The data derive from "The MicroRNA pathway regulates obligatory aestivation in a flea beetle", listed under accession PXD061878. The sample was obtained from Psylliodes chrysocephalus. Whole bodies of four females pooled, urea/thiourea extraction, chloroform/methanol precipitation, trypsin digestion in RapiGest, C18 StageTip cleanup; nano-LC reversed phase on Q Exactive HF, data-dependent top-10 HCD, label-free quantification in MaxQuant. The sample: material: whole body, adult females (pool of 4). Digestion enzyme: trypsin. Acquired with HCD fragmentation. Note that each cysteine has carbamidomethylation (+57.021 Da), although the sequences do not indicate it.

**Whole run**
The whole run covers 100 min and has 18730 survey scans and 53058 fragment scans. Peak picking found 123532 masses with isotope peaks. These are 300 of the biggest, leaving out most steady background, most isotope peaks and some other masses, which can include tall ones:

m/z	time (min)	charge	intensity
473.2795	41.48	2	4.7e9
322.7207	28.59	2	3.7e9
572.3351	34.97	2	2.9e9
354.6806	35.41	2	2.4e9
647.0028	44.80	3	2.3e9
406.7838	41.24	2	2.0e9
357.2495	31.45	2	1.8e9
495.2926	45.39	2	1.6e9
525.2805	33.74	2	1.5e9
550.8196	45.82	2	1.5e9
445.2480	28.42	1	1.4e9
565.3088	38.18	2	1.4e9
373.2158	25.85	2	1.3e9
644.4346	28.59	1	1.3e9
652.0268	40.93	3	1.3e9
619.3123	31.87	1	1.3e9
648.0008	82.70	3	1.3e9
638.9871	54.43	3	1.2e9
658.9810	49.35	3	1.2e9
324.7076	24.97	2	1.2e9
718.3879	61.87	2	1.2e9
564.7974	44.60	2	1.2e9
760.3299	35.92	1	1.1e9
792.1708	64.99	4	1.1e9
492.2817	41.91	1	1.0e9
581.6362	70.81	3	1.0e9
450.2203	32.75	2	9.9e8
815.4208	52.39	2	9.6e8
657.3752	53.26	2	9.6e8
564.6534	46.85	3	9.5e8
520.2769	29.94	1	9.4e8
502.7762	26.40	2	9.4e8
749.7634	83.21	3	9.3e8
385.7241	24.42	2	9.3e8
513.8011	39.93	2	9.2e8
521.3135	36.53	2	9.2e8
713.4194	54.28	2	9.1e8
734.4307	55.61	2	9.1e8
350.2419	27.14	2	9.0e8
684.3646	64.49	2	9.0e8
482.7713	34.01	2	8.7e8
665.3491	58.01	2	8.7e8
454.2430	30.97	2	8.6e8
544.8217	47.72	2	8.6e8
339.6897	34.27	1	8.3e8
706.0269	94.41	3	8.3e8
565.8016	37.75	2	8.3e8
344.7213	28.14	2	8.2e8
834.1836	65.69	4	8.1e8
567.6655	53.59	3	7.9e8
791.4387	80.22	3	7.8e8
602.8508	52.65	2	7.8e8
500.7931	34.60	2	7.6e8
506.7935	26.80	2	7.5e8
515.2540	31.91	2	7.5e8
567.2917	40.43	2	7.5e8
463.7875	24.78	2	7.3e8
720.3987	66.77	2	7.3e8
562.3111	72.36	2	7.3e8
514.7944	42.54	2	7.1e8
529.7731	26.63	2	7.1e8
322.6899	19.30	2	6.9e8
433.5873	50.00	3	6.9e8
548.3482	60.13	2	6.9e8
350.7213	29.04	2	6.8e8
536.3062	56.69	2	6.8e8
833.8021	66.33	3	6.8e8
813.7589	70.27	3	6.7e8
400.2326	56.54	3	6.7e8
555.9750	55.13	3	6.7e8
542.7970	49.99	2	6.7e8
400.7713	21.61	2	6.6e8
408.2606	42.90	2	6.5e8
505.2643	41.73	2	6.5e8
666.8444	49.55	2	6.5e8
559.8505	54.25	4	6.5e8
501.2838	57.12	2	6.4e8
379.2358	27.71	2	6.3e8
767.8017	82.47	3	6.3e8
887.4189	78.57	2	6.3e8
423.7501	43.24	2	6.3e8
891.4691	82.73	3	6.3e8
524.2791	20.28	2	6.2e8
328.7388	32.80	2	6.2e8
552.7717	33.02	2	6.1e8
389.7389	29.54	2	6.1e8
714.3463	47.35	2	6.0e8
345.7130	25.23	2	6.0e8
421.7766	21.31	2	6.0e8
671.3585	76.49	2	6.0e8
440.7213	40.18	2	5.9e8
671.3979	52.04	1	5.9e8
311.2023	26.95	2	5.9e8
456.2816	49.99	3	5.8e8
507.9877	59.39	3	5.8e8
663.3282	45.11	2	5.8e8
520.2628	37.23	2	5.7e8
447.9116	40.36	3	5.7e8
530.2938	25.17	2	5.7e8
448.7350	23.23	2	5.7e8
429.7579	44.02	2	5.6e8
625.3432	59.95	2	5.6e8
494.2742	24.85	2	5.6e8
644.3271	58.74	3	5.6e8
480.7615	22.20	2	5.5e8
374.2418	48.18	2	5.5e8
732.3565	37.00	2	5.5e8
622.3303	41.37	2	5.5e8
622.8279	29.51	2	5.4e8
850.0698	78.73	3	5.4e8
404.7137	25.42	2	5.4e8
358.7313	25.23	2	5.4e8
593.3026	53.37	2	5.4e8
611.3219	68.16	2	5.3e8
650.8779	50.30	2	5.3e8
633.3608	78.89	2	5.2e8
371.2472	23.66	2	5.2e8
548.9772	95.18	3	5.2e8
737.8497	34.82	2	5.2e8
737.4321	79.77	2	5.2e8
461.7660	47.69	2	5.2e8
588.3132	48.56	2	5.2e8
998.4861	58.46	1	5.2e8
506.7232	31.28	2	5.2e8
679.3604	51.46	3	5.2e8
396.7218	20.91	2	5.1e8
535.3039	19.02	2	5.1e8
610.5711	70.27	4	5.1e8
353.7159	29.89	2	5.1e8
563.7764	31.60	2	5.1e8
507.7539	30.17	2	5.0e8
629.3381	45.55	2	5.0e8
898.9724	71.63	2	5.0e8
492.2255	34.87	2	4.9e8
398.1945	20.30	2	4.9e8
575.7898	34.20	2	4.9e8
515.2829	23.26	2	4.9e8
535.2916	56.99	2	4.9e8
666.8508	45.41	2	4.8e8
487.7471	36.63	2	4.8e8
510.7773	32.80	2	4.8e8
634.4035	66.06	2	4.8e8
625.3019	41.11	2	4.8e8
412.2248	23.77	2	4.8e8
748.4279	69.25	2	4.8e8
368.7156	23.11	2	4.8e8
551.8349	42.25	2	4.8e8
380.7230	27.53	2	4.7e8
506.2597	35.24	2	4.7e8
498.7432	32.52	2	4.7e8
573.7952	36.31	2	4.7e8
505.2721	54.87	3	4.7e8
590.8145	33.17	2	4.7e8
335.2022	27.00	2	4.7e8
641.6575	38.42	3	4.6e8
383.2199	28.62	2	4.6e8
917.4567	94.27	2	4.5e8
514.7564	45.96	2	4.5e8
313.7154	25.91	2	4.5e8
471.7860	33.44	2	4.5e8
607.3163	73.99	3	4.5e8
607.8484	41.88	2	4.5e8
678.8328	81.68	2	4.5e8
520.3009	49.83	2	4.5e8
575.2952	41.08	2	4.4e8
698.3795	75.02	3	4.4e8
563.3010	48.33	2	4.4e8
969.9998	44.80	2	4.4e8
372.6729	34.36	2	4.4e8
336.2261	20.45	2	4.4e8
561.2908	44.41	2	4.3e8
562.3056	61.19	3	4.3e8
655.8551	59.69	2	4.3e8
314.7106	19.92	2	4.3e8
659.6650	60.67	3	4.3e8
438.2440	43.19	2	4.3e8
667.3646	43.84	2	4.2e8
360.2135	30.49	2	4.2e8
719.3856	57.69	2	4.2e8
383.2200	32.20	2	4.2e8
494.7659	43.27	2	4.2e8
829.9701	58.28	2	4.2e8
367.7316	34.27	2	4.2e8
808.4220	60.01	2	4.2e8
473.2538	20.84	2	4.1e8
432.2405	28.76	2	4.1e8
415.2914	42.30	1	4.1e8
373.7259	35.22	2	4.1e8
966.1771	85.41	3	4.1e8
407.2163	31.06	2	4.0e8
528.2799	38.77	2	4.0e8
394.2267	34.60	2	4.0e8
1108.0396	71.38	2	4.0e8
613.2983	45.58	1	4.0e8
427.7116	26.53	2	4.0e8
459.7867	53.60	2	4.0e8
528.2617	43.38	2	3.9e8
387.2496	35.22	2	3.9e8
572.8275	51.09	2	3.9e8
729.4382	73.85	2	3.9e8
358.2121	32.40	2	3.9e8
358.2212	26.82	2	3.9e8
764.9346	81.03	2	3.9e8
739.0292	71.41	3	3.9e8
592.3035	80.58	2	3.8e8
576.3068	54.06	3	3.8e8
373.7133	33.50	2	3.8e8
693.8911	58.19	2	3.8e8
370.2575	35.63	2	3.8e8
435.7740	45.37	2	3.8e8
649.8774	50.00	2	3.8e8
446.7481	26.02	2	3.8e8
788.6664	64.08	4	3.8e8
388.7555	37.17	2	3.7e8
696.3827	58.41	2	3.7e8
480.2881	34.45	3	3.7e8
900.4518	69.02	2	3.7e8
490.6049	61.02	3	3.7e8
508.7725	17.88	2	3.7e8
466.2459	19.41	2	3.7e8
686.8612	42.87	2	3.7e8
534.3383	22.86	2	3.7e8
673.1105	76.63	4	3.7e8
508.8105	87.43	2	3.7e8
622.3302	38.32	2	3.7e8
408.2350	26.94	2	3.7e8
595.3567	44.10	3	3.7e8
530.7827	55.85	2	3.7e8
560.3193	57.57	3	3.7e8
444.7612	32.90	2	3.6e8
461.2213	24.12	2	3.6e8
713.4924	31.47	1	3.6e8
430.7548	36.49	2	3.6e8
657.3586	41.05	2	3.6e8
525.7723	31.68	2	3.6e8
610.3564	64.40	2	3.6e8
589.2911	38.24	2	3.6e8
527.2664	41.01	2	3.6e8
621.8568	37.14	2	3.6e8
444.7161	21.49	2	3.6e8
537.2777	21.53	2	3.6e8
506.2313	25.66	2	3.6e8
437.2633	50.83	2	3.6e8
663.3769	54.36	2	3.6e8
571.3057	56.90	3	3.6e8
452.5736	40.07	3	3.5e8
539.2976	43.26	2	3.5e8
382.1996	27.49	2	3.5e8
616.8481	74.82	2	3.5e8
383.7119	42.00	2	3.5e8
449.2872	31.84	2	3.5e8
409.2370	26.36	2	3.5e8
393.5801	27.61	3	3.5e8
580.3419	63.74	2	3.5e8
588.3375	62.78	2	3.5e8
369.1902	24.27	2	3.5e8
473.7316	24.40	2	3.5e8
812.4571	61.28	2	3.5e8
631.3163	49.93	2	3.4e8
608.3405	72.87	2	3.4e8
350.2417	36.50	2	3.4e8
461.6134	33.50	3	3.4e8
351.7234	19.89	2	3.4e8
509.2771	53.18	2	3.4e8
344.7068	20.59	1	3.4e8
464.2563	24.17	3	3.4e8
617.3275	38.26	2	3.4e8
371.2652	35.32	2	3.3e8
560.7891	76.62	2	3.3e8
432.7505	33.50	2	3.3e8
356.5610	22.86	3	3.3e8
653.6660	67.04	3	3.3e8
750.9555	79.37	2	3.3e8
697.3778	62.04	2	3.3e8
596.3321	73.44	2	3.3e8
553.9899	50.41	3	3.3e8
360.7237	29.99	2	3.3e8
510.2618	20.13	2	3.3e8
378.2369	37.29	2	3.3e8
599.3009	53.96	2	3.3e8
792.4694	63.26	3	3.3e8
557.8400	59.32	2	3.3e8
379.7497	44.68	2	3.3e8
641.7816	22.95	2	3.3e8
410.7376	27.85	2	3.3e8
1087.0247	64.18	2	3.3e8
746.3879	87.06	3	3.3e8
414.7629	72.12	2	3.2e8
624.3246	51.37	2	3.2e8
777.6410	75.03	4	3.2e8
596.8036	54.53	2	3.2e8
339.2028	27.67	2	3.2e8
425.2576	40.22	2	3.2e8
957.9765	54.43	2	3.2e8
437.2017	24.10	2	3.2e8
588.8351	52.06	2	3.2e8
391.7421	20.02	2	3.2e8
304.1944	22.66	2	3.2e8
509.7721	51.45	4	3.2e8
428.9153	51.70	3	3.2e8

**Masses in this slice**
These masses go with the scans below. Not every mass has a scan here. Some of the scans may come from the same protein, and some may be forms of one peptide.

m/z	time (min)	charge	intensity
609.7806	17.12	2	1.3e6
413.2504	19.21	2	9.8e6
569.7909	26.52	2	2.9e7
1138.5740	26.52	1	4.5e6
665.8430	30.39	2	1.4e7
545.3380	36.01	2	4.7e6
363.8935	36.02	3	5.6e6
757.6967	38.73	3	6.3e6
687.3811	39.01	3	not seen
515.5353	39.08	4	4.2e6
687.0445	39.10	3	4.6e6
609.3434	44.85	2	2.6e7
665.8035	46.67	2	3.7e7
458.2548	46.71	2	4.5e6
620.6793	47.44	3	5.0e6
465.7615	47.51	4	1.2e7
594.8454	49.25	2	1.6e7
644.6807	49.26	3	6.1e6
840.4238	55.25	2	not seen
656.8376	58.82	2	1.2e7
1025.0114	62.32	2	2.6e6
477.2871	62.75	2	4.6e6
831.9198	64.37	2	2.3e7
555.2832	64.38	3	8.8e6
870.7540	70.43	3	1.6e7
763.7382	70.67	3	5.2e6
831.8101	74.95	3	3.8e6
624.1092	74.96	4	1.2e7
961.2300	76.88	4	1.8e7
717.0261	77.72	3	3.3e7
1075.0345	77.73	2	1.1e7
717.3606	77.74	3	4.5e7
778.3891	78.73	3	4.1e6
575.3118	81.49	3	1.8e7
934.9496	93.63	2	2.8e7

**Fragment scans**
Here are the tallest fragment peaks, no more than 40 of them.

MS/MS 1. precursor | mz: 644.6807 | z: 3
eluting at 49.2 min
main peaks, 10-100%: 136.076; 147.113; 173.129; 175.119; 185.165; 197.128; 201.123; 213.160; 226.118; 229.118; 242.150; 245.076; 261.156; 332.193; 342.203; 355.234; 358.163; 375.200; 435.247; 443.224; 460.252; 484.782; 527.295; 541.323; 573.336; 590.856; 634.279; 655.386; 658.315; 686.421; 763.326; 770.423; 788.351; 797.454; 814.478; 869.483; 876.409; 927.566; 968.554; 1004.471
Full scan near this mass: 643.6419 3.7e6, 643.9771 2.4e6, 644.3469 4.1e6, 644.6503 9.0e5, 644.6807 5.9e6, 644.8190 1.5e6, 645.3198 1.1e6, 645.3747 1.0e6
Sequence: NKEFDEIQIQLIQANK as its M+1 isotope (prob. 99%)
From: Uncharacterized protein (PSYICH_LOCUS9793, A0A9P0GDV8)
Annotation: b6 at 763.33 | y5 at 573.34 | y6 at 686.42 | internal IQ at 242.15 | y7 at 814.48 | y4 at 460.25 | b8 at 1004.47 | y8 at 927.57 | b7 at 876.41 | y3 at 332.19 | y7-NH3 at 797.45 | b2-NH3 at 226.12 | y1 at 147.11 | y2 at 261.16 | y4-NH3 at 443.22 | internal DE at 245.08 | internal IQI at 355.23 | internal DEI at 358.16 | b5 at 634.28

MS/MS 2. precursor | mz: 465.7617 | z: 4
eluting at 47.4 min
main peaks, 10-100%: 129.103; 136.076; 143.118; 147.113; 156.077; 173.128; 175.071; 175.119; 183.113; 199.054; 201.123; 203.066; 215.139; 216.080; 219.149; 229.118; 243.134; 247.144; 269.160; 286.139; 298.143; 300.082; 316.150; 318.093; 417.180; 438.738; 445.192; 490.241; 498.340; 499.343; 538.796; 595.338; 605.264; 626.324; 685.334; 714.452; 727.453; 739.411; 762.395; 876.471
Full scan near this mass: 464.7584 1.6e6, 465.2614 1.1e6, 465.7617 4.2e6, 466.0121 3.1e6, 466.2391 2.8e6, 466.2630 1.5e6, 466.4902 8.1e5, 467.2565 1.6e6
Sequence: LDSLEIITVHLNEHVK (prob. 99%)
From: Uncharacterized protein (PSYICH_LOCUS9793, A0A9P0GDV8)
Annotation: y7(2+) at 438.74 | y9(2+) at 538.80 | a2 at 201.12 | y10(2+) at 595.34 | b3 at 316.15 | b2 at 229.12 | y7 at 876.47 | y6 at 739.41 | b3-H2O at 298.14 | y1 at 147.11 | y1-H2O at 129.10 | y6(3+) at 247.14 | y5 at 626.32 | internal DSLE at 445.19

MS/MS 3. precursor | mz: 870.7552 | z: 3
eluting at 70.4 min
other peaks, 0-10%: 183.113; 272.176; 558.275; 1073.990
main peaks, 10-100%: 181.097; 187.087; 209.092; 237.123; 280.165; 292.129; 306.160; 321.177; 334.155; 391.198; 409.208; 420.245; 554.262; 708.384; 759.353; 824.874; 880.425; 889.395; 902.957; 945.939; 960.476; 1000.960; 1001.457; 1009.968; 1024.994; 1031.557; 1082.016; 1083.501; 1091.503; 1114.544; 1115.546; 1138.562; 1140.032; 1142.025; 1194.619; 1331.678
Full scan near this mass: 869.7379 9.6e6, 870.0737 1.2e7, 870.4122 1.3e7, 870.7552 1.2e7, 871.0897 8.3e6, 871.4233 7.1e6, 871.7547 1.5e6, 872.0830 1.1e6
Sequence: FWINEDCSIIHYPICQIVSSK as its M+1 isotope (prob. 99%)
From: C-type lectin domain-containing protein (PSYICH_LOCUS6365, A0A9P0CRK1)
Annotation: b2 at 334.16 | a2 at 306.16 | y19(2+) at 1138.56 | y18(2+) at 1082.02 | y9 at 1031.56 | y3 at 321.18 | y10 at 1194.62 | y11 at 1331.68 | y16(2+) at 960.48 | y4 at 420.25 | y17(2+) at 1024.99 | y15(2+) at 902.96

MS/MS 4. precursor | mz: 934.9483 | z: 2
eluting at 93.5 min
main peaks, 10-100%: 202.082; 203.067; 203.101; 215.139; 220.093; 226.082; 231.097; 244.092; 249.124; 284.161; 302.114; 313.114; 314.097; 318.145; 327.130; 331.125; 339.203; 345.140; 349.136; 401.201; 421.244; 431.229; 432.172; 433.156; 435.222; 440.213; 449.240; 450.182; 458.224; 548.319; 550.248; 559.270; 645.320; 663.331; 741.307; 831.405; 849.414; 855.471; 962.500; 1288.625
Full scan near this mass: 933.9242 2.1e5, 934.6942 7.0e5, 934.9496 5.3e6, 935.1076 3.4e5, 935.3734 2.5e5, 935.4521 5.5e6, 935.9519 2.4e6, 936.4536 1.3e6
Sequence: LSTFVDWIDQTITENS (prob. 90%)
From: Peptidase S1 domain-containing protein (PSYICH_LOCUS10365, A0A9P0D016)
Annotation: y2 at 220.09 | y2-NH3 at 203.07 | internal TE at 231.10 | internal DQT at 345.14 | b3-H2O at 284.16 | y2-H2O at 202.08 | y4 at 450.18 | y4-NH3 at 433.16 | b7 at 849.41 | internal DQ at 244.09 | internal DQT-H2O at 327.13 | b6 at 663.33 | y4-H2O at 432.17 | b4-H2O at 431.23 | internal IDQT at 458.22 | b8 at 962.50 | internal STFV at 435.22 | b11-H2O at 1288.63 | internal TF at 249.12 | internal TE-CO at 203.10 | y3 at 349.14 | b4 at 449.24 | internal DW at 302.11 | a4 at 421.24 | y3-H2O at 331.13 | internal TI at 215.14 | b7-H2O at 831.41 | b6-H2O at 645.32

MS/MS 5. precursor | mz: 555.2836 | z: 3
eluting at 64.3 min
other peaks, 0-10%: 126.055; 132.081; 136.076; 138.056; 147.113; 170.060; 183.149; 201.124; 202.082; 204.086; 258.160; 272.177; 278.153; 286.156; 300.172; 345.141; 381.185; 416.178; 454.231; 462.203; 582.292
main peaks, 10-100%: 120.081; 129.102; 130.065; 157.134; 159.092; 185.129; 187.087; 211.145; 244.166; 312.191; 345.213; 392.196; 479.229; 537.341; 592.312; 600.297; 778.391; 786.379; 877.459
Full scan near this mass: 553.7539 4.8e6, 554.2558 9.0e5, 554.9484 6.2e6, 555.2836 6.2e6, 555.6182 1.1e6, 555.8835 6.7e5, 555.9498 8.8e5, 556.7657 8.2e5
Sequence: LAASEQWVWLSNMK as its M+1 isotope (prob. 99%)
From: C-type lectin domain-containing protein (PSYICH_LOCUS6365, A0A9P0CRK1)
Annotation: Imm-W at 159.09 | y6 at 778.39 | y4 at 479.23 | y5 at 592.31 | b2 at 185.13 | a2 at 157.13 | y7 at 877.46 | b6 at 600.30 | b7 at 786.38 | y1-H2O at 129.10 | y3 at 392.20 | y1 at 147.11 | internal WL-CO at 272.18 | y6-NH3(2+) at 381.19 | internal SEQ at 345.14 | internal SN at 202.08 | y2 at 278.15 | internal WV at 286.16 | internal WL at 300.17 | internal WV-CO at 258.16 | b6-H2O at 582.29 | internal ASEQ at 416.18 | b5-H2O at 454.23 | y4-NH3 at 462.20 | internal LS at 201.12

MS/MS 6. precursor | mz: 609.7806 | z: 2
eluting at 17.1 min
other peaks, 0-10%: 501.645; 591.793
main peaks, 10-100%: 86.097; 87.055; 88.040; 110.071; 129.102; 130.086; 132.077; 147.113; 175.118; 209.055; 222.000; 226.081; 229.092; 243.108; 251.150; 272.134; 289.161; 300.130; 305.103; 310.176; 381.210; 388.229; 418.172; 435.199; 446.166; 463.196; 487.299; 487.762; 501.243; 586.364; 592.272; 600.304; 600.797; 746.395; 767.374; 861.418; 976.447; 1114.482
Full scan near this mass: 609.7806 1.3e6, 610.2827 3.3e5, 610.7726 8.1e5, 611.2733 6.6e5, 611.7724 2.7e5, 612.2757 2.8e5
Sequence: NQDDCVVVNR (prob. 99%)
From: endo-polygalacturonase (PSYICH_LOCUS15098, A0A9P0DF86)
Annotation: y8 at 976.45 | y4 at 487.30 | y3 at 388.23 | b2 at 243.11 | y2 at 289.16 | b2-NH3 at 226.08 | y5 at 586.36 | y7 at 861.42 | y2-NH3 at 272.13 | y6 at 746.40 | Imm-D at 88.04 | a1 at 87.06 | y1 at 175.12

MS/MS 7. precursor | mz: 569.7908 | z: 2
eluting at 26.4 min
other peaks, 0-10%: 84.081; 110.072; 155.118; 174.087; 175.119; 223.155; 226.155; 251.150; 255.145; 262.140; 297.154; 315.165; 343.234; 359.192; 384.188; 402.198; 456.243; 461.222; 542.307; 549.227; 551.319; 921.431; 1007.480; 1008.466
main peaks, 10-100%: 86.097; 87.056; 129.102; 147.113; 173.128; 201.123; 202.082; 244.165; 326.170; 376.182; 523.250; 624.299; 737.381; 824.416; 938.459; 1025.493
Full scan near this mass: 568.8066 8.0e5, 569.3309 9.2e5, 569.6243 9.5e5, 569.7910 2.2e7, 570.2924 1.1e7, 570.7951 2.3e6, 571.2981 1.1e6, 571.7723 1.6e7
Sequence: LSNSLTFNDK (prob. 99%)
From: Peptidase S1 domain-containing protein (PSYICH_LOCUS10365, A0A9P0D016)
Annotation: Imm-L/I at 86.10 | y5 at 624.30 | a2 at 173.13 | y8 at 938.46 | b2 at 201.12 | y9 at 1025.49 | y7 at 824.42 | y6 at 737.38 | y4 at 523.25 | y3 at 376.18 | Imm-N at 87.06 | internal SN at 202.08 | y1-H2O at 129.10 | y1 at 147.11 | b3-H2O at 297.15 | y2 at 262.14 | y9-NH3 at 1008.47 | b4-H2O at 384.19 | b3 at 315.17 | Imm-K-NH3 at 84.08 | internal SN-CO at 174.09 | y8-NH3 at 921.43 | b4 at 402.20 | y9-H2O at 1007.48 | y8-NH3(2+) at 461.22

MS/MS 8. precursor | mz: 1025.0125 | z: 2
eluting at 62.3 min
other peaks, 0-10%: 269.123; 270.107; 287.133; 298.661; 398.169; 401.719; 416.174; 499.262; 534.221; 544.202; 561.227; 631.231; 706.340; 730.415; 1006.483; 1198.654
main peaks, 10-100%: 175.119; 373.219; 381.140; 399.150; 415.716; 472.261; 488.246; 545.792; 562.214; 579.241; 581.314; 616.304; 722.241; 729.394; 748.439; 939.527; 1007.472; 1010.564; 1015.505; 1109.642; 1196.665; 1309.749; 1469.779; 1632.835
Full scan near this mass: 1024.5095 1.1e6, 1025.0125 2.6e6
Sequence: QGTEYCLSVAPLIQDPTR as its M+1 isotope (prob. 99%)
From: C-type lectin domain-containing protein (PSYICH_LOCUS6365, A0A9P0CRK1)
Annotation: y8 at 939.53 | y9 at 1010.56 | y11 at 1196.67 | y3 at 373.22 | precursor-H2O(2+) at 1015.51 | y13 at 1469.78 | y12 at 1309.75 | b5-NH3 at 562.21 | b4-NH3 at 399.15 | y5 at 616.30 | y1 at 175.12 | b6-NH3 at 722.24 | y14 at 1632.84 | b5 at 579.24 | y4 at 488.25 | y6 at 729.39 | b4-H2O at 398.17 | b3 at 287.13 | b4 at 416.17 | b5-H2O at 561.23 | b3-H2O at 269.12 | b3-NH3 at 270.11

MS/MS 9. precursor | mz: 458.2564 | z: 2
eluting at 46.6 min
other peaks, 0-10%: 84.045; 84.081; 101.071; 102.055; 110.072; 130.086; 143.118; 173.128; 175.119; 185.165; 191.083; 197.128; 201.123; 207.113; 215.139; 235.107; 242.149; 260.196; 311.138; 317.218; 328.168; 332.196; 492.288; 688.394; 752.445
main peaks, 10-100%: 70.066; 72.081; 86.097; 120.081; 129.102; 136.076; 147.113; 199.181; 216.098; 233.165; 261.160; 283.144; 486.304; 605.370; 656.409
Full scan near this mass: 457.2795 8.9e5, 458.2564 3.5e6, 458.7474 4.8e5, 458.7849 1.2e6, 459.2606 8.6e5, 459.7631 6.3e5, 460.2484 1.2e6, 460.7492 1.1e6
Sequence: YFLTMIK (prob. 99%)
From: Immunoglobulin-binding protein 1 (PSYICH_LOCUS6119, A0A9P0CRM7)
Annotation: Imm-L/I at 86.10 | Imm-Y at 136.08 | Imm-F at 120.08 | a2 at 283.14 | internal FL-CO at 233.17 | y1 at 147.11 | y5 at 605.37 | internal FL at 261.16 | y1-H2O at 129.10 | Imm-K-NH3 at 84.08 | y2 at 260.20 | y1-NH3 at 130.09 | y4 at 492.29 | internal LT at 215.14 | b2 at 311.14 | y6 at 752.45 | internal LT-H2O at 197.13

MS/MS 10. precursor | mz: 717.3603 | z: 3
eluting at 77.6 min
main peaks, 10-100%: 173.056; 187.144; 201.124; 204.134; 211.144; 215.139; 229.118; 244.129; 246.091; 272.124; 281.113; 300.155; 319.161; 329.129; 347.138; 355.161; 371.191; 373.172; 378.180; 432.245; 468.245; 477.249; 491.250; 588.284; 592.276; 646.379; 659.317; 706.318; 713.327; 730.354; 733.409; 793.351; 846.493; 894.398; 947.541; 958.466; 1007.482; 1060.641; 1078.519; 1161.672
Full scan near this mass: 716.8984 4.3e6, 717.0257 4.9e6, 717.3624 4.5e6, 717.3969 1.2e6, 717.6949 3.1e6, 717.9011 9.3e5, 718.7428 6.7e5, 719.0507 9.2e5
Sequence: MNTLQAALDLALTSNDVCAK as its M+1 isotope (prob. 99%)
From: Peptidase S1 domain-containing protein (PSYICH_LOCUS10365, A0A9P0D016)
Annotation: y8 at 894.40 | y7 at 793.35 | y3 at 378.18 | b9 at 958.47 | y9 at 1007.48 | y6 at 706.32 | internal TL-CO at 187.14 | y4 at 477.25 | b3 at 347.14 | internal TL at 215.14 | b2 at 246.09 | internal LD at 229.12 | y10 at 1078.52 | b7 at 730.35 | b6 at 659.32 | y2-NH3 at 201.12 | internal ALD at 300.16 | b5 at 588.28 | b3-H2O at 329.13 | y5 at 592.28 | internal AALD at 371.19 | b7-NH3 at 713.33

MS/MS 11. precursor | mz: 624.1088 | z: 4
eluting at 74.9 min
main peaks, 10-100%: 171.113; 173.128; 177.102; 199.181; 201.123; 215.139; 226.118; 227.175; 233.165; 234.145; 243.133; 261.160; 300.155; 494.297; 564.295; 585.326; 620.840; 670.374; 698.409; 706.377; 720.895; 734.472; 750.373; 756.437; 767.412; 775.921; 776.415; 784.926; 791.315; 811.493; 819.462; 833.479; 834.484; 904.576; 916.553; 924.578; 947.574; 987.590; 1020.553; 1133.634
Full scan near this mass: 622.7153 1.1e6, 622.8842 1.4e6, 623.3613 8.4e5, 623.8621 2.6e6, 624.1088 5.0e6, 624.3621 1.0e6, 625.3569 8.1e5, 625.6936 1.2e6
Sequence: LIDKVELIQTVINGHIPDFISK as its M+1 isotope (prob. 99%)
From: Uncharacterized protein (PSYICH_LOCUS9793, A0A9P0GDV8)
Annotation: y6 at 706.38 | b7 at 811.49 | a2 at 199.18 | b6 at 698.41 | y13(2+) at 720.90 | internal FI-CO at 233.17 | y14-NH3(2+) at 776.42 | y2 at 234.15 | y4 at 494.30 | b2 at 227.18 | y11(2+) at 620.84 | internal EL-CO at 215.14 | internal EL at 243.13 | y20(2+) at 1133.63 | internal FI at 261.16 | internal TV-CO at 173.13 | b8 at 924.58 | y10(2+) at 564.30 | y12(2+) at 670.37 | y7 at 819.46 | y14-H2O(2+) at 775.92 | y14(2+) at 784.93 | internal TV at 201.12

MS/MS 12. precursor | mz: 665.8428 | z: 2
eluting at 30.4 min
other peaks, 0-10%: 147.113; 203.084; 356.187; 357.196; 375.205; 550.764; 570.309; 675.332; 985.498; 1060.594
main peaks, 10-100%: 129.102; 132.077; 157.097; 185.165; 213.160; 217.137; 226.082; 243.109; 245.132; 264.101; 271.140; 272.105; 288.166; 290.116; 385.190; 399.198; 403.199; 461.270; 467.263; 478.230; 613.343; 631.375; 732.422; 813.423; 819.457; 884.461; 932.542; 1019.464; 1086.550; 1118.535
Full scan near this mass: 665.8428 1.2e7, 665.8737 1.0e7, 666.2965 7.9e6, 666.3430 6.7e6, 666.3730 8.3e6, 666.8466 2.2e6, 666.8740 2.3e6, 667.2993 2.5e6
Sequence: IVVGTADLQGDDK (prob. 90%)
From: Peptidase S1 domain-containing protein (PSYICH_LOCUS10365, A0A9P0D016)
Annotation: a2 at 185.17 | b2 at 213.16 | y11 at 1118.54 | y10 at 1019.46 | y1-H2O at 129.10 | y1 at 147.11 | y11-H2O(2+) at 550.76 | y6 at 675.33
Probable co-eluting peptide: GVNQISTGLSGAVK (2+, m/z 665.87): b2 at 157.10 | b3 at 271.14 | b4 at 399.20 | y5 at 461.27 | y7 at 631.38 | y8 at 732.42 | y9 at 819.46 | y10 at 932.54 | y11 at 1060.59

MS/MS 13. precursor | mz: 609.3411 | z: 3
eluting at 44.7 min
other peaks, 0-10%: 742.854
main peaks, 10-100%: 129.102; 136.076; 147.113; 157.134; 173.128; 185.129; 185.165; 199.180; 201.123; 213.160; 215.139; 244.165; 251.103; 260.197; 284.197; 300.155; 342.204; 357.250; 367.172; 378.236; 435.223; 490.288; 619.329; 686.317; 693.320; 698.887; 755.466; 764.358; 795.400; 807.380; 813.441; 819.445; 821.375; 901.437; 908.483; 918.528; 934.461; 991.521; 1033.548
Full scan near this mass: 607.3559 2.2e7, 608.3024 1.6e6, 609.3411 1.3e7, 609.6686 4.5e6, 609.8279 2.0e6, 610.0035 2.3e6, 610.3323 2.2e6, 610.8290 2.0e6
Sequence: TVTQHVELVSLETELK (prob. 90%)
From: Uncharacterized protein (PSYICH_LOCUS9793, A0A9P0GDV8)
Annotation: a2 at 173.13 | y7 at 819.45 | b2 at 201.12 | y5 at 619.33 | y1 at 147.11 | b8 at 908.48 | internal TQH at 367.17 | b7 at 795.40 | y12(2+) at 698.89 | y14(2+) at 813.44 | y1-H2O at 129.10 | y2 at 260.20 | y4 at 490.29 | internal VEL at 342.20

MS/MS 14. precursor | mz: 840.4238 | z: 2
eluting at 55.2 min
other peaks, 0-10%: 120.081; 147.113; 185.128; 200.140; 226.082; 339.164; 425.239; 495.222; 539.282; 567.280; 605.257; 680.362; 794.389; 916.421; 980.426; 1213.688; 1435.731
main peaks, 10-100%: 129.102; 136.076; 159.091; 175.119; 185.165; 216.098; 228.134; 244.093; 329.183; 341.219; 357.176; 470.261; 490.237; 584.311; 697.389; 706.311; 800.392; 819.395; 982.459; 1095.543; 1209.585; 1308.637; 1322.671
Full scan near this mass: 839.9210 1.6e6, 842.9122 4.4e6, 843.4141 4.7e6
Sequence: LAASEQWVWLSNM[Oxidation]K as its M+1 isotope (prob. 40%); or KNDICRPTASTFNR (prob. 15%)
From: C-type lectin domain-containing protein (PSYICH_LOCUS6365, A0A9P0CRK1), if the peptide is right
Annotation, taking the likeliest candidate: y1-H2O at 129.10 | Imm-W at 159.09 | b2 at 185.13 | y6 at 794.39 | y1 at 147.11 | y4 at 495.22

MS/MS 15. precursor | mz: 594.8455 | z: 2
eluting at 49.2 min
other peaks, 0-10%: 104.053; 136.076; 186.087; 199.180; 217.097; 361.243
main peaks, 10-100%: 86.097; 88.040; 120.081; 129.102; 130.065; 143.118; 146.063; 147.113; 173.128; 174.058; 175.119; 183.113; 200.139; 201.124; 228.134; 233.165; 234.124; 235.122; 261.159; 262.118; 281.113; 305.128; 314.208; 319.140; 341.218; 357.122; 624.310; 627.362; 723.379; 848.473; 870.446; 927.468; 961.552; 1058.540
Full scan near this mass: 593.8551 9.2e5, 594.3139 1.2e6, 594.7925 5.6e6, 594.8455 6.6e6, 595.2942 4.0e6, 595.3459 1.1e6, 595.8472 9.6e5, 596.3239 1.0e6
Sequence: NLISDATLTIK (prob. 90%)
From: Uncharacterized protein (PSYICH_LOCUS9793, A0A9P0GDV8)
Annotation: a2 at 200.14 | Imm-L/I at 86.10 | b2 at 228.13 | y8 at 848.47 | y9 at 961.55 | b3 at 341.22 | y1 at 147.11 | internal LIS at 314.21 | y1-H2O at 129.10 | Imm-D at 88.04 | y3 at 361.24

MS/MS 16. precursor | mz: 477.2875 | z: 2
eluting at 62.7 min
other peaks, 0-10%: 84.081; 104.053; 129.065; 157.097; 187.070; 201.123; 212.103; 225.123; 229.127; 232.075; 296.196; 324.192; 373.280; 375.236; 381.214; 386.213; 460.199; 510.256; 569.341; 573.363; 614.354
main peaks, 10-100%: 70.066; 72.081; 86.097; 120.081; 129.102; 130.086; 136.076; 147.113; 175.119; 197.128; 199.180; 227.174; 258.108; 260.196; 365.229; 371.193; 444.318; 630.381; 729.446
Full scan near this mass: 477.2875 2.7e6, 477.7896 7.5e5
Sequence: [Gln->pyro-Glu]-QIVGEAILK (prob. 99%)
From: Uncharacterized protein (PSYICH_LOCUS9793, A0A9P0GDV8)
Annotation: Imm-V at 72.08 | Imm-L/I at 86.10 | y6 at 630.38 | a2 at 197.13 | y1 at 147.11 | y2 at 260.20 | y4 at 444.32 | y1-H2O at 129.10 | internal IL-CO at 199.18 | y7(2+) at 365.23 | internal IL at 227.17 | internal GEA at 258.11 | y1-NH3 at 130.09 | y7 at 729.45 | internal GEAI at 371.19 | b3 at 324.19 | Imm-K-NH3 at 84.08 | y5 at 573.36 | internal GE at 187.07 | b2 at 225.12 | y3 at 373.28 | internal VG at 157.10 | a3 at 296.20 | b4 at 381.21 | b5 at 510.26

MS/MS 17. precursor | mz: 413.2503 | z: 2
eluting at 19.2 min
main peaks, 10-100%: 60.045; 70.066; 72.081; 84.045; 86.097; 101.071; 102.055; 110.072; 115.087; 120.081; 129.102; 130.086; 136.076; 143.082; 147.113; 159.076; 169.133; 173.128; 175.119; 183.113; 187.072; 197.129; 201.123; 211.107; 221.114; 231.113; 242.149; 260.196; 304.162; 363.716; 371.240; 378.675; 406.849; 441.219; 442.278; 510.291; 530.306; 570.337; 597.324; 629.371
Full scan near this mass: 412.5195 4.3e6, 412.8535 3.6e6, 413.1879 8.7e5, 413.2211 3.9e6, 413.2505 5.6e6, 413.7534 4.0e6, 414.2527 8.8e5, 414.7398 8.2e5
Sequence: VPVQLNR (prob. 95%)
From: Uncharacterized protein (PSYICH_LOCUS9793, A0A9P0GDV8)
Annotation: Imm-L/I at 86.10 | y6(2+) at 363.72 | a2 at 169.13 | Imm-V at 72.08 | Imm-P at 70.07 | b2 at 197.13 | y4 at 530.31 | y1 at 175.12 | Imm-Q-NH3 at 84.05 | y5 at 629.37 | Imm-Q at 101.07

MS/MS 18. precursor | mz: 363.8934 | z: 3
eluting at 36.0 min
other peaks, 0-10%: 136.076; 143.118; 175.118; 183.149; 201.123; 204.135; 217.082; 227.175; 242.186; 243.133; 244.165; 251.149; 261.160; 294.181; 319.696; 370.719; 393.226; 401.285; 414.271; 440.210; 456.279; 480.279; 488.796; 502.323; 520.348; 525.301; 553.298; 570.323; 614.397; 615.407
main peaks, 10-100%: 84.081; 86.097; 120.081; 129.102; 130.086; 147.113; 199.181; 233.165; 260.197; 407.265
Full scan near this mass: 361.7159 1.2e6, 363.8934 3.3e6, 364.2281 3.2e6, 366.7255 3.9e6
Sequence: IKVDNLFIK (prob. 99%)
From: Uncharacterized protein (PSYICH_LOCUS9793, A0A9P0GDV8)
Annotation: Imm-L/I at 86.10 | y1 at 147.11 | y1-H2O at 129.10 | Imm-F at 120.08 | y3 at 407.27 | Imm-K-NH3 at 84.08 | y2 at 260.20 | y1-NH3 at 130.09 | internal LF-CO at 233.17 | b5 at 570.32 | b2 at 242.19 | y8(2+) at 488.80 | b5-NH3 at 553.30 | internal LF at 261.16 | y8-NH3(2+) at 480.28 | b4 at 456.28 | y3(2+) at 204.14 | y4 at 520.35

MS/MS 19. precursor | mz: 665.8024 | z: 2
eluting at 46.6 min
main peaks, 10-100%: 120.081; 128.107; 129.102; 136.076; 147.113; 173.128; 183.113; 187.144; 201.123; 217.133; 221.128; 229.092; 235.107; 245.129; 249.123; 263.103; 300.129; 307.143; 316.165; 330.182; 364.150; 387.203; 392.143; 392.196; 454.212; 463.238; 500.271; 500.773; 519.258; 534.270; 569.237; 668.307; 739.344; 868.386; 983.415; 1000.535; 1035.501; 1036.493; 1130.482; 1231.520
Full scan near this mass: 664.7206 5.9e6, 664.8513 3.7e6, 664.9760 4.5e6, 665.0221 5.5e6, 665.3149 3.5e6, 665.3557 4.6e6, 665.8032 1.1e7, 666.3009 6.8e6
Sequence: VTFDEAVDFCK (prob. 99%)
From: C-type lectin domain-containing protein (PSYICH_LOCUS6365, A0A9P0CRK1)
Annotation: Imm-F at 120.08 | a2 at 173.13 | b2 at 201.12 | y9 at 1130.48 | y8 at 983.42 | y4 at 569.24 | y6 at 739.34 | internal TF-CO at 221.13 | y3 at 454.21 | y2 at 307.14 | y5 at 668.31 | y7 at 868.39 | internal FD at 263.10 | b2-H2O at 183.11 | y10 at 1231.52 | internal TF at 249.12 | y1-H2O at 129.10 | internal FD-CO at 235.11 | b3-H2O at 330.18 | y1 at 147.11 | internal TFD at 364.15 | internal FDE at 392.14

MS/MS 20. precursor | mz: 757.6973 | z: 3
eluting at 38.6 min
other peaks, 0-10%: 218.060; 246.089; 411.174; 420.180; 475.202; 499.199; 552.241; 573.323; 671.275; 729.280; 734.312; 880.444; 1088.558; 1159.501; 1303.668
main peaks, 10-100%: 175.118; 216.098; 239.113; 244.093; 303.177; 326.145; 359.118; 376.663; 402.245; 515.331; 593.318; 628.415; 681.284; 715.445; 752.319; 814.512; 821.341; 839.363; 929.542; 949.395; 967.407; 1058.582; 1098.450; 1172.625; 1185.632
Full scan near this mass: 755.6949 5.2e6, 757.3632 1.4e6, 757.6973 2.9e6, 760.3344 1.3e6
Sequence: THSPEEASQMNEDVSIIVQR as its M+1 isotope (prob. 99%)
From: Uncharacterized protein (PSYICH_LOCUS9793, A0A9P0GDV8)
Annotation: y6 at 715.45 | y4 at 515.33 | y8 at 929.54 | y3 at 402.25 | y7 at 814.51 | b9 at 967.41 | y5 at 628.42 | b7 at 752.32 | y10 at 1172.63 | b2 at 239.11 | y9 at 1058.58 | b6 at 681.28 | y2 at 303.18 | b3 at 326.15 | y1 at 175.12 | b9-H2O at 949.40 | internal SQ at 216.10 | b10 at 1098.45 | b7(2+) at 376.66 | internal NE at 244.09 | b8-H2O at 821.34 | internal NED at 359.12 | y11 at 1303.67 | b5 at 552.24 | b8(2+) at 420.18 | b9-H2O(2+) at 475.20 | b7-H2O at 734.31 | b12(2+) at 671.28 | internal MN at 246.09 | b8-H2O(2+) at 411.17

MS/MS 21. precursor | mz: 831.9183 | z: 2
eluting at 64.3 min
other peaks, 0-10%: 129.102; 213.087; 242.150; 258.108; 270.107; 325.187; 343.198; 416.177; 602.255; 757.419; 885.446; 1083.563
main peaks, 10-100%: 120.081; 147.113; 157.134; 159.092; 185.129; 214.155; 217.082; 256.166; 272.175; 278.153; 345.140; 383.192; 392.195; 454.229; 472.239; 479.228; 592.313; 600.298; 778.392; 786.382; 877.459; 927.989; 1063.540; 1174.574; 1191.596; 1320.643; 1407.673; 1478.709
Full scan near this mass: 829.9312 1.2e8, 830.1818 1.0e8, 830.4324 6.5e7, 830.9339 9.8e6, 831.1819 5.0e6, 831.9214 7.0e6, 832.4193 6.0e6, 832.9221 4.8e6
Sequence: LAASEQWVWLSNMK (prob. 99%)
From: C-type lectin domain-containing protein (PSYICH_LOCUS6365, A0A9P0CRK1)
Annotation: y6 at 778.39 | b2 at 185.13 | y4 at 479.23 | y7 at 877.46 | y8 at 1063.54 | y5 at 592.31 | a2 at 157.13 | y9 at 1191.60 | b3 at 256.17 | y11 at 1407.67 | Imm-W at 159.09 | y3 at 392.20 | y10 at 1320.64 | y12 at 1478.71 | internal SEQ at 345.14 | y9-NH3 at 1174.57 | y2 at 278.15 | y1 at 147.11 | internal SE at 217.08 | b6 at 600.30 | b7 at 786.38 | b5 at 472.24 | b5-H2O at 454.23 | y1-H2O at 129.10 | internal EQ at 258.11 | b4 at 343.20 | internal ASEQ at 416.18 | b4-H2O at 325.19 | b8 at 885.45

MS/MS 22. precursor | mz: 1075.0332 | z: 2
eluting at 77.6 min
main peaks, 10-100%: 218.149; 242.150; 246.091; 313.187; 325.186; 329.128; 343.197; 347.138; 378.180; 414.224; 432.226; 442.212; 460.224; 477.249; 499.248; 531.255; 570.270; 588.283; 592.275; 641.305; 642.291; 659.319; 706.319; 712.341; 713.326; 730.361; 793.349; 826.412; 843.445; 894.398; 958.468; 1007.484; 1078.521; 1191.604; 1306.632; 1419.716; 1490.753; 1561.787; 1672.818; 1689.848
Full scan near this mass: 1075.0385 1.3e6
Sequence: MNTLQAALDLALTSNDVCAK (prob. 99%)
From: Peptidase S1 domain-containing protein (PSYICH_LOCUS10365, A0A9P0D016)
Annotation: y8 at 894.40 | y12 at 1306.63 | y9 at 1007.48 | y10 at 1078.52 | b3 at 347.14 | y13 at 1419.72 | y14 at 1490.75 | y15 at 1561.79 | y3 at 378.18 | y7 at 793.35 | y11 at 1191.60 | b3-H2O at 329.13 | y4 at 477.25 | b2 at 246.09 | b4-H2O at 442.21 | y16 at 1689.85 | y6 at 706.32 | b6 at 659.32 | b16 at 1672.82 | b7-NH3 at 713.33 | b4 at 460.22 | y5 at 592.28 | b7 at 730.36 | b9 at 958.47 | b5 at 588.28 | b7-H2O at 712.34 | internal LQ at 242.15 | b6-NH3 at 642.29 | b8-NH3 at 826.41 | b6-H2O at 641.31 | internal TLQ at 343.20 | b5-H2O at 570.27 | b8 at 843.45 | a4 at 432.23 | internal TLQ-H2O at 325.19 | y10-NH3(2+) at 531.26 | internal LQA at 313.19 | y2 at 218.15

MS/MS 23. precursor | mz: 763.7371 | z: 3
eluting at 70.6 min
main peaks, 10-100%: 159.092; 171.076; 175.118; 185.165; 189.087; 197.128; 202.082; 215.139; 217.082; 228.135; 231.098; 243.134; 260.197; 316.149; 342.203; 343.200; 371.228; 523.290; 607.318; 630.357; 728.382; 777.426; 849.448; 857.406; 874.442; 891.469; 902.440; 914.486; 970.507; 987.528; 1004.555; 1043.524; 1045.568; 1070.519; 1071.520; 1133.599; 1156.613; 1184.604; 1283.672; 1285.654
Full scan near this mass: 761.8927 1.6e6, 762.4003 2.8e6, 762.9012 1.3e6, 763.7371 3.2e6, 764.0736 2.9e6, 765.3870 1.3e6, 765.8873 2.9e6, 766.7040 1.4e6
Sequence: SEVIDKLEEIEINFNQQIK (prob. 99%)
From: Uncharacterized protein (PSYICH_LOCUS9793, A0A9P0GDV8)
Annotation: y7 at 891.47 | b2 at 217.08 | internal LE at 243.13 | b9 at 1043.52 | y6 at 777.43 | b3 at 316.15 | y5 at 630.36 | a2 at 189.09 | y8 at 1004.56 | internal LE-CO at 215.14 | internal EVI at 342.20 | b11 at 1285.65 | y9 at 1133.60 | b10 at 1156.61 | internal IN at 228.14 | b8 at 914.49 | y7-NH3 at 874.44 | y16(2+) at 987.53 | y2 at 260.20 | y3-NH3 at 371.23

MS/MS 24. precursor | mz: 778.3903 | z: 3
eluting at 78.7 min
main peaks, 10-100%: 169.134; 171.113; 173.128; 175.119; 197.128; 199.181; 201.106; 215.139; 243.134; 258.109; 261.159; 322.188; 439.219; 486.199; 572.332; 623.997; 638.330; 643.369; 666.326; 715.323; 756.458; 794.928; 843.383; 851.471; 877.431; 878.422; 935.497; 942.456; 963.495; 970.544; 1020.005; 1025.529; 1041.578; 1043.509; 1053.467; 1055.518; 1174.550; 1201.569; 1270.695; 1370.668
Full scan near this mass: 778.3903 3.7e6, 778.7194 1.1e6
Sequence: AVFGAGYPSLPVMTVQEFYEK (prob. 90%)
From: Immunoglobulin-binding protein 1 (PSYICH_LOCUS6119, A0A9P0CRM7)
Annotation: y9 at 1174.55 | y8 at 1043.51 | y11 at 1370.67 | b2 at 171.11 | b7 at 666.33 | y6 at 843.38 | a10 at 935.50 | y7 at 942.46 | y3 at 439.22 | y5 at 715.32 | b10 at 963.50 | a7 at 638.33

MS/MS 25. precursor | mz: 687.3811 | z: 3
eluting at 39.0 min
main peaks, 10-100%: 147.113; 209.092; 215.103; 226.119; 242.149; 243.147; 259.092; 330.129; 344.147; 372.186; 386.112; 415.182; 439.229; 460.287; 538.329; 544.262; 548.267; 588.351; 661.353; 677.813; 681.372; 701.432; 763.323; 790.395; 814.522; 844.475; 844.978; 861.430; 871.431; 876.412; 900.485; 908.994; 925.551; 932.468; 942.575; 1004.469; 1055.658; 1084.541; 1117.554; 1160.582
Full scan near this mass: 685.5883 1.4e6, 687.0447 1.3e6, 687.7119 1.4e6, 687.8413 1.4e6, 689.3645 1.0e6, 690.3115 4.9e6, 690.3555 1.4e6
Sequence: NKEFDEIQIQLIQANKK as its M+1 isotope (prob. 99%)
From: Uncharacterized protein (PSYICH_LOCUS9793, A0A9P0GDV8)
Annotation: y7 at 814.52 | y6 at 701.43 | b6 at 763.32 | b8 at 1004.47 | y8 at 942.58 | b7 at 876.41 | y5 at 588.35 | internal IQ at 242.15 | y15(2+) at 908.99 | y9 at 1055.66 | y14(2+) isotope at 844.98 | b2-NH3 at 226.12 | y8-NH3 at 925.55 | y14(2+) at 844.48 | y4 at 460.29 | b2 at 243.15 | y1 at 147.11 | b3 at 372.19 | y15-NH3(2+) at 900.49 | precursor-NH3(3+) at 681.37 | b9 at 1117.55

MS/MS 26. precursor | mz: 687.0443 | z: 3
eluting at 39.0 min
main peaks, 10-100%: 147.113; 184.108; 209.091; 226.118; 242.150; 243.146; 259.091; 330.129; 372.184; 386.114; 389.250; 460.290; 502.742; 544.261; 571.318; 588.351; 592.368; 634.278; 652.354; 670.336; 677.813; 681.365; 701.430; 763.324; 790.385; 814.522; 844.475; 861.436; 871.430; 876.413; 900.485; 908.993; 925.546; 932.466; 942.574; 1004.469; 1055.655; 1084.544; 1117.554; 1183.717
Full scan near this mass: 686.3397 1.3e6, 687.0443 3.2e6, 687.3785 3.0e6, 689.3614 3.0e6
Sequence: NKEFDEIQIQLIQANKK (prob. 99%)
From: Uncharacterized protein (PSYICH_LOCUS9793, A0A9P0GDV8)
Annotation: y6 at 701.43 | y8 at 942.57 | y7 at 814.52 | b6 at 763.32 | b8 at 1004.47 | b7 at 876.41 | y5 at 588.35 | y9 at 1055.66 | y15(2+) at 908.99 | internal IQ at 242.15 | y8-NH3 at 925.55 | b2-NH3 at 226.12 | y14(2+) at 844.48 | b2 at 243.15 | y4 at 460.29 | y15-NH3(2+) at 900.49 | b3 at 372.18 | y1 at 147.11 | y10 at 1183.72 | b5 at 634.28 | b8(2+) at 502.74 | precursor-NH3(3+) at 681.37 | y3 at 389.25 | y10(2+) at 592.37 | b9 at 1117.55 | y5-NH3 at 571.32

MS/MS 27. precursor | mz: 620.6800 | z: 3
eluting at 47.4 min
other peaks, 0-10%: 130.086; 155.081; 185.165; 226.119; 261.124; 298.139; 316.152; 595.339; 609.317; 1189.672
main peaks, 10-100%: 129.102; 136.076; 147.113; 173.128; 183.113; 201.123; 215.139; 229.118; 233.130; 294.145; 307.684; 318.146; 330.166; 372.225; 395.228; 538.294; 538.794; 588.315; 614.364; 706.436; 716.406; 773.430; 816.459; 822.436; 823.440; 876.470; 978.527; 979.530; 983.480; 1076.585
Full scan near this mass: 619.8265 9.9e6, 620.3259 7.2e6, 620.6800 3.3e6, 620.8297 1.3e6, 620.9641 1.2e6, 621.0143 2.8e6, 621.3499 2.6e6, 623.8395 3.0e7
Same neutral mass as scan 2, in a different charge state and at about the same time. The peaks in common include scan 2's b2, b3, y1, y7, y9(2+) and y10(2+).
Sequence: LDSLEIITVHLNEHVK (prob. 90%)
From: Uncharacterized protein (PSYICH_LOCUS9793, A0A9P0GDV8)
Annotation: y9(2+) at 538.79 | y9 at 1076.59 | a2 at 201.12 | b2 at 229.12 | y1 at 147.11 | y7 at 876.47 | y1-H2O at 129.10 | y14(2+) at 816.46 | y12(2+) at 716.41 | internal SLE at 330.17 | b3 at 316.15 | y1-NH3 at 130.09 | b3-H2O at 298.14 | y10 at 1189.67 | y10(2+) at 595.34

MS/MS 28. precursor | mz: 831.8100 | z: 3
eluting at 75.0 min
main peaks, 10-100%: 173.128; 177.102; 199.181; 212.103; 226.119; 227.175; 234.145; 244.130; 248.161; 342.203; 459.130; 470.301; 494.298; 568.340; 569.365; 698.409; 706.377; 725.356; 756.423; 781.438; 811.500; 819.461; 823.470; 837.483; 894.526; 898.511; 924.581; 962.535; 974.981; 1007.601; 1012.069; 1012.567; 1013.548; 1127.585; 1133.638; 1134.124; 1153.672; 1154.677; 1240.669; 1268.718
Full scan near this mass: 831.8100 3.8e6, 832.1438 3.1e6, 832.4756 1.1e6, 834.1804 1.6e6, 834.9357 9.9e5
Sequence: LIDKVELIQTVINGHIPDFISK as its M+1 isotope (prob. 99%)
From: Uncharacterized protein (PSYICH_LOCUS9793, A0A9P0GDV8)
Annotation: y6 at 706.38 | y2 at 234.15 | a2 at 199.18 | internal DK at 244.13 | b5 at 569.37 | y10 at 1127.59 | y11 at 1240.67 | y4 at 494.30 | b6 at 698.41 | y9 at 1013.55 | y18(2+) isotope at 1012.57 | b3 at 342.20 | y17(2+) at 962.54 | b7 at 811.50 | b8 at 924.58 | y7 at 819.46 | b2 at 227.18 | y18(2+) at 1012.07 | b4 at 470.30 | b10-H2O(2+) at 568.34 | b15(2+) at 837.48

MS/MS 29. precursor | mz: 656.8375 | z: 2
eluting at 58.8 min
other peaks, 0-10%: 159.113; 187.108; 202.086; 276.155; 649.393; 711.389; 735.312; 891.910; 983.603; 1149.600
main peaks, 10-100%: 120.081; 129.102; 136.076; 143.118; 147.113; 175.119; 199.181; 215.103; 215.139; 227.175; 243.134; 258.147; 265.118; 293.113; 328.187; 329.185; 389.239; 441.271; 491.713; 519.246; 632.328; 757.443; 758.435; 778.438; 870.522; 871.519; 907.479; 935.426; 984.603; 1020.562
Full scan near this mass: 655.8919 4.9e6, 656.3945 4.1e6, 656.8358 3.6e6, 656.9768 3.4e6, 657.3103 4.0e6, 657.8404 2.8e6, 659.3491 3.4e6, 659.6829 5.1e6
Sequence: YELEEFIIEK (prob. 99%)
From: Uncharacterized protein (PSYICH_LOCUS9793, A0A9P0GDV8)
Annotation: Imm-Y at 136.08 | a2 at 265.12 | b2 at 293.11 | y8 at 1020.56 | y3 at 389.24 | y7 at 907.48 | internal EL at 243.13 | internal II-CO at 199.18 | y6 at 778.44 | Imm-F at 120.08 | internal II at 227.18 | internal LEEF at 519.25 | internal EL-CO at 215.14 | y1 at 147.11 | y1-H2O at 129.10 | y2-H2O at 258.15 | y5 at 649.39 | y2 at 276.16 | y9 at 1149.60

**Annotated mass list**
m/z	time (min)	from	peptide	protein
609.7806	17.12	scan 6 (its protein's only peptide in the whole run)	NQDDCVVVNR	endo-polygalacturonase (A0A9P0DF86) (rests on one peptide)
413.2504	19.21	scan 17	VPVQLNR	Uncharacterized protein (A0A9P0GDV8)
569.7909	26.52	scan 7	LSNSLTFNDK	Peptidase S1 domain-containing protein (A0A9P0D016)
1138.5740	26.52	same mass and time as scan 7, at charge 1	LSNSLTFNDK	Peptidase S1 domain-containing protein (A0A9P0D016)
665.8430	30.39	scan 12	IVVGTADLQGDDK	Peptidase S1 domain-containing protein (A0A9P0D016)
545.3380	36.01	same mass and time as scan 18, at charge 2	IKVDNLFIK	Uncharacterized protein (A0A9P0GDV8)
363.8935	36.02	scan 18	IKVDNLFIK	Uncharacterized protein (A0A9P0GDV8)
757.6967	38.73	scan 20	THSPEEASQMNEDVSIIVQR as its M+1 isotope	Uncharacterized protein (A0A9P0GDV8)
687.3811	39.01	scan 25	NKEFDEIQIQLIQANKK as its M+1 isotope	Uncharacterized protein (A0A9P0GDV8)
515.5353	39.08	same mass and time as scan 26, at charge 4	NKEFDEIQIQLIQANKK	Uncharacterized protein (A0A9P0GDV8)
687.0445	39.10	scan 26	NKEFDEIQIQLIQANKK	Uncharacterized protein (A0A9P0GDV8)
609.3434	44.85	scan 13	TVTQHVELVSLETELK	Uncharacterized protein (A0A9P0GDV8)
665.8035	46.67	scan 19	VTFDEAVDFCK	C-type lectin domain-containing protein (A0A9P0CRK1)
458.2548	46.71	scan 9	YFLTMIK	Immunoglobulin-binding protein 1 (A0A9P0CRM7)
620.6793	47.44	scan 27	LDSLEIITVHLNEHVK	Uncharacterized protein (A0A9P0GDV8)
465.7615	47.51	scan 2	LDSLEIITVHLNEHVK	Uncharacterized protein (A0A9P0GDV8)
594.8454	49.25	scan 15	NLISDATLTIK	Uncharacterized protein (A0A9P0GDV8)
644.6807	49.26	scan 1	NKEFDEIQIQLIQANK as its M+1 isotope	Uncharacterized protein (A0A9P0GDV8)
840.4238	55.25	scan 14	LAASEQWVWLSNM[Oxidation]K as its M+1 isotope (only a guess)	C-type lectin domain-containing protein (A0A9P0CRK1), if the peptide is right
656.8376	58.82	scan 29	YELEEFIIEK	Uncharacterized protein (A0A9P0GDV8)
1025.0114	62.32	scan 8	QGTEYCLSVAPLIQDPTR as its M+1 isotope	C-type lectin domain-containing protein (A0A9P0CRK1)
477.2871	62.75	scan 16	[Gln->pyro-Glu]-QIVGEAILK	Uncharacterized protein (A0A9P0GDV8)
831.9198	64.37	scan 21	LAASEQWVWLSNMK	C-type lectin domain-containing protein (A0A9P0CRK1)
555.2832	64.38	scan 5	LAASEQWVWLSNMK as its M+1 isotope	C-type lectin domain-containing protein (A0A9P0CRK1)
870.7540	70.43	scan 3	FWINEDCSIIHYPICQIVSSK as its M+1 isotope	C-type lectin domain-containing protein (A0A9P0CRK1)
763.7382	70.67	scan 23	SEVIDKLEEIEINFNQQIK	Uncharacterized protein (A0A9P0GDV8)
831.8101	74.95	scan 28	LIDKVELIQTVINGHIPDFISK as its M+1 isotope	Uncharacterized protein (A0A9P0GDV8)
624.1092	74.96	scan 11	LIDKVELIQTVINGHIPDFISK as its M+1 isotope	Uncharacterized protein (A0A9P0GDV8)
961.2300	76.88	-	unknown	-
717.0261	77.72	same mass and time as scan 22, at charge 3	MNTLQAALDLALTSNDVCAK	Peptidase S1 domain-containing protein (A0A9P0D016)
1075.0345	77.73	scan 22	MNTLQAALDLALTSNDVCAK	Peptidase S1 domain-containing protein (A0A9P0D016)
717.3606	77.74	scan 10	MNTLQAALDLALTSNDVCAK as its M+1 isotope	Peptidase S1 domain-containing protein (A0A9P0D016)
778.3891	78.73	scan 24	AVFGAGYPSLPVMTVQEFYEK	Immunoglobulin-binding protein 1 (A0A9P0CRM7)
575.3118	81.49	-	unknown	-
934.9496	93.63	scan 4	LSTFVDWIDQTITENS	Peptidase S1 domain-containing protein (A0A9P0D016)

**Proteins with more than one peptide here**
- Scans 1, 2, 11, 13, 15, 16, 17, 18, 20, 23, 25, 26, 27, 28 and 29: 12 peptides of Uncharacterized protein (PSYICH_LOCUS9793, A0A9P0GDV8). These scans cover residues 42-48, 193-201, 313-329, 344-384, 424-433, 530-538, 585-600, 851-870, 880-890 and 928-943 of its 1033 residues.
- Scans 3, 5, 8, 19 and 21: 4 peptides of C-type lectin domain-containing protein (PSYICH_LOCUS6365, A0A9P0CRK1). These scans cover residues 168-178, 217-230 and 245-283 of its 283 residues. Scan 14 may belong here too.
- Scans 4, 7, 10, 12 and 22: 4 peptides of Peptidase S1 domain-containing protein (PSYICH_LOCUS10365, A0A9P0D016). These scans cover residues 83-95, 126-135, 165-184 and 249-264 of its 264 residues.
- Scans 9 and 24: 2 peptides of Immunoglobulin-binding protein 1 (PSYICH_LOCUS6119, A0A9P0CRM7). These scans cover residues 191-197 and 251-271 of its 350 residues.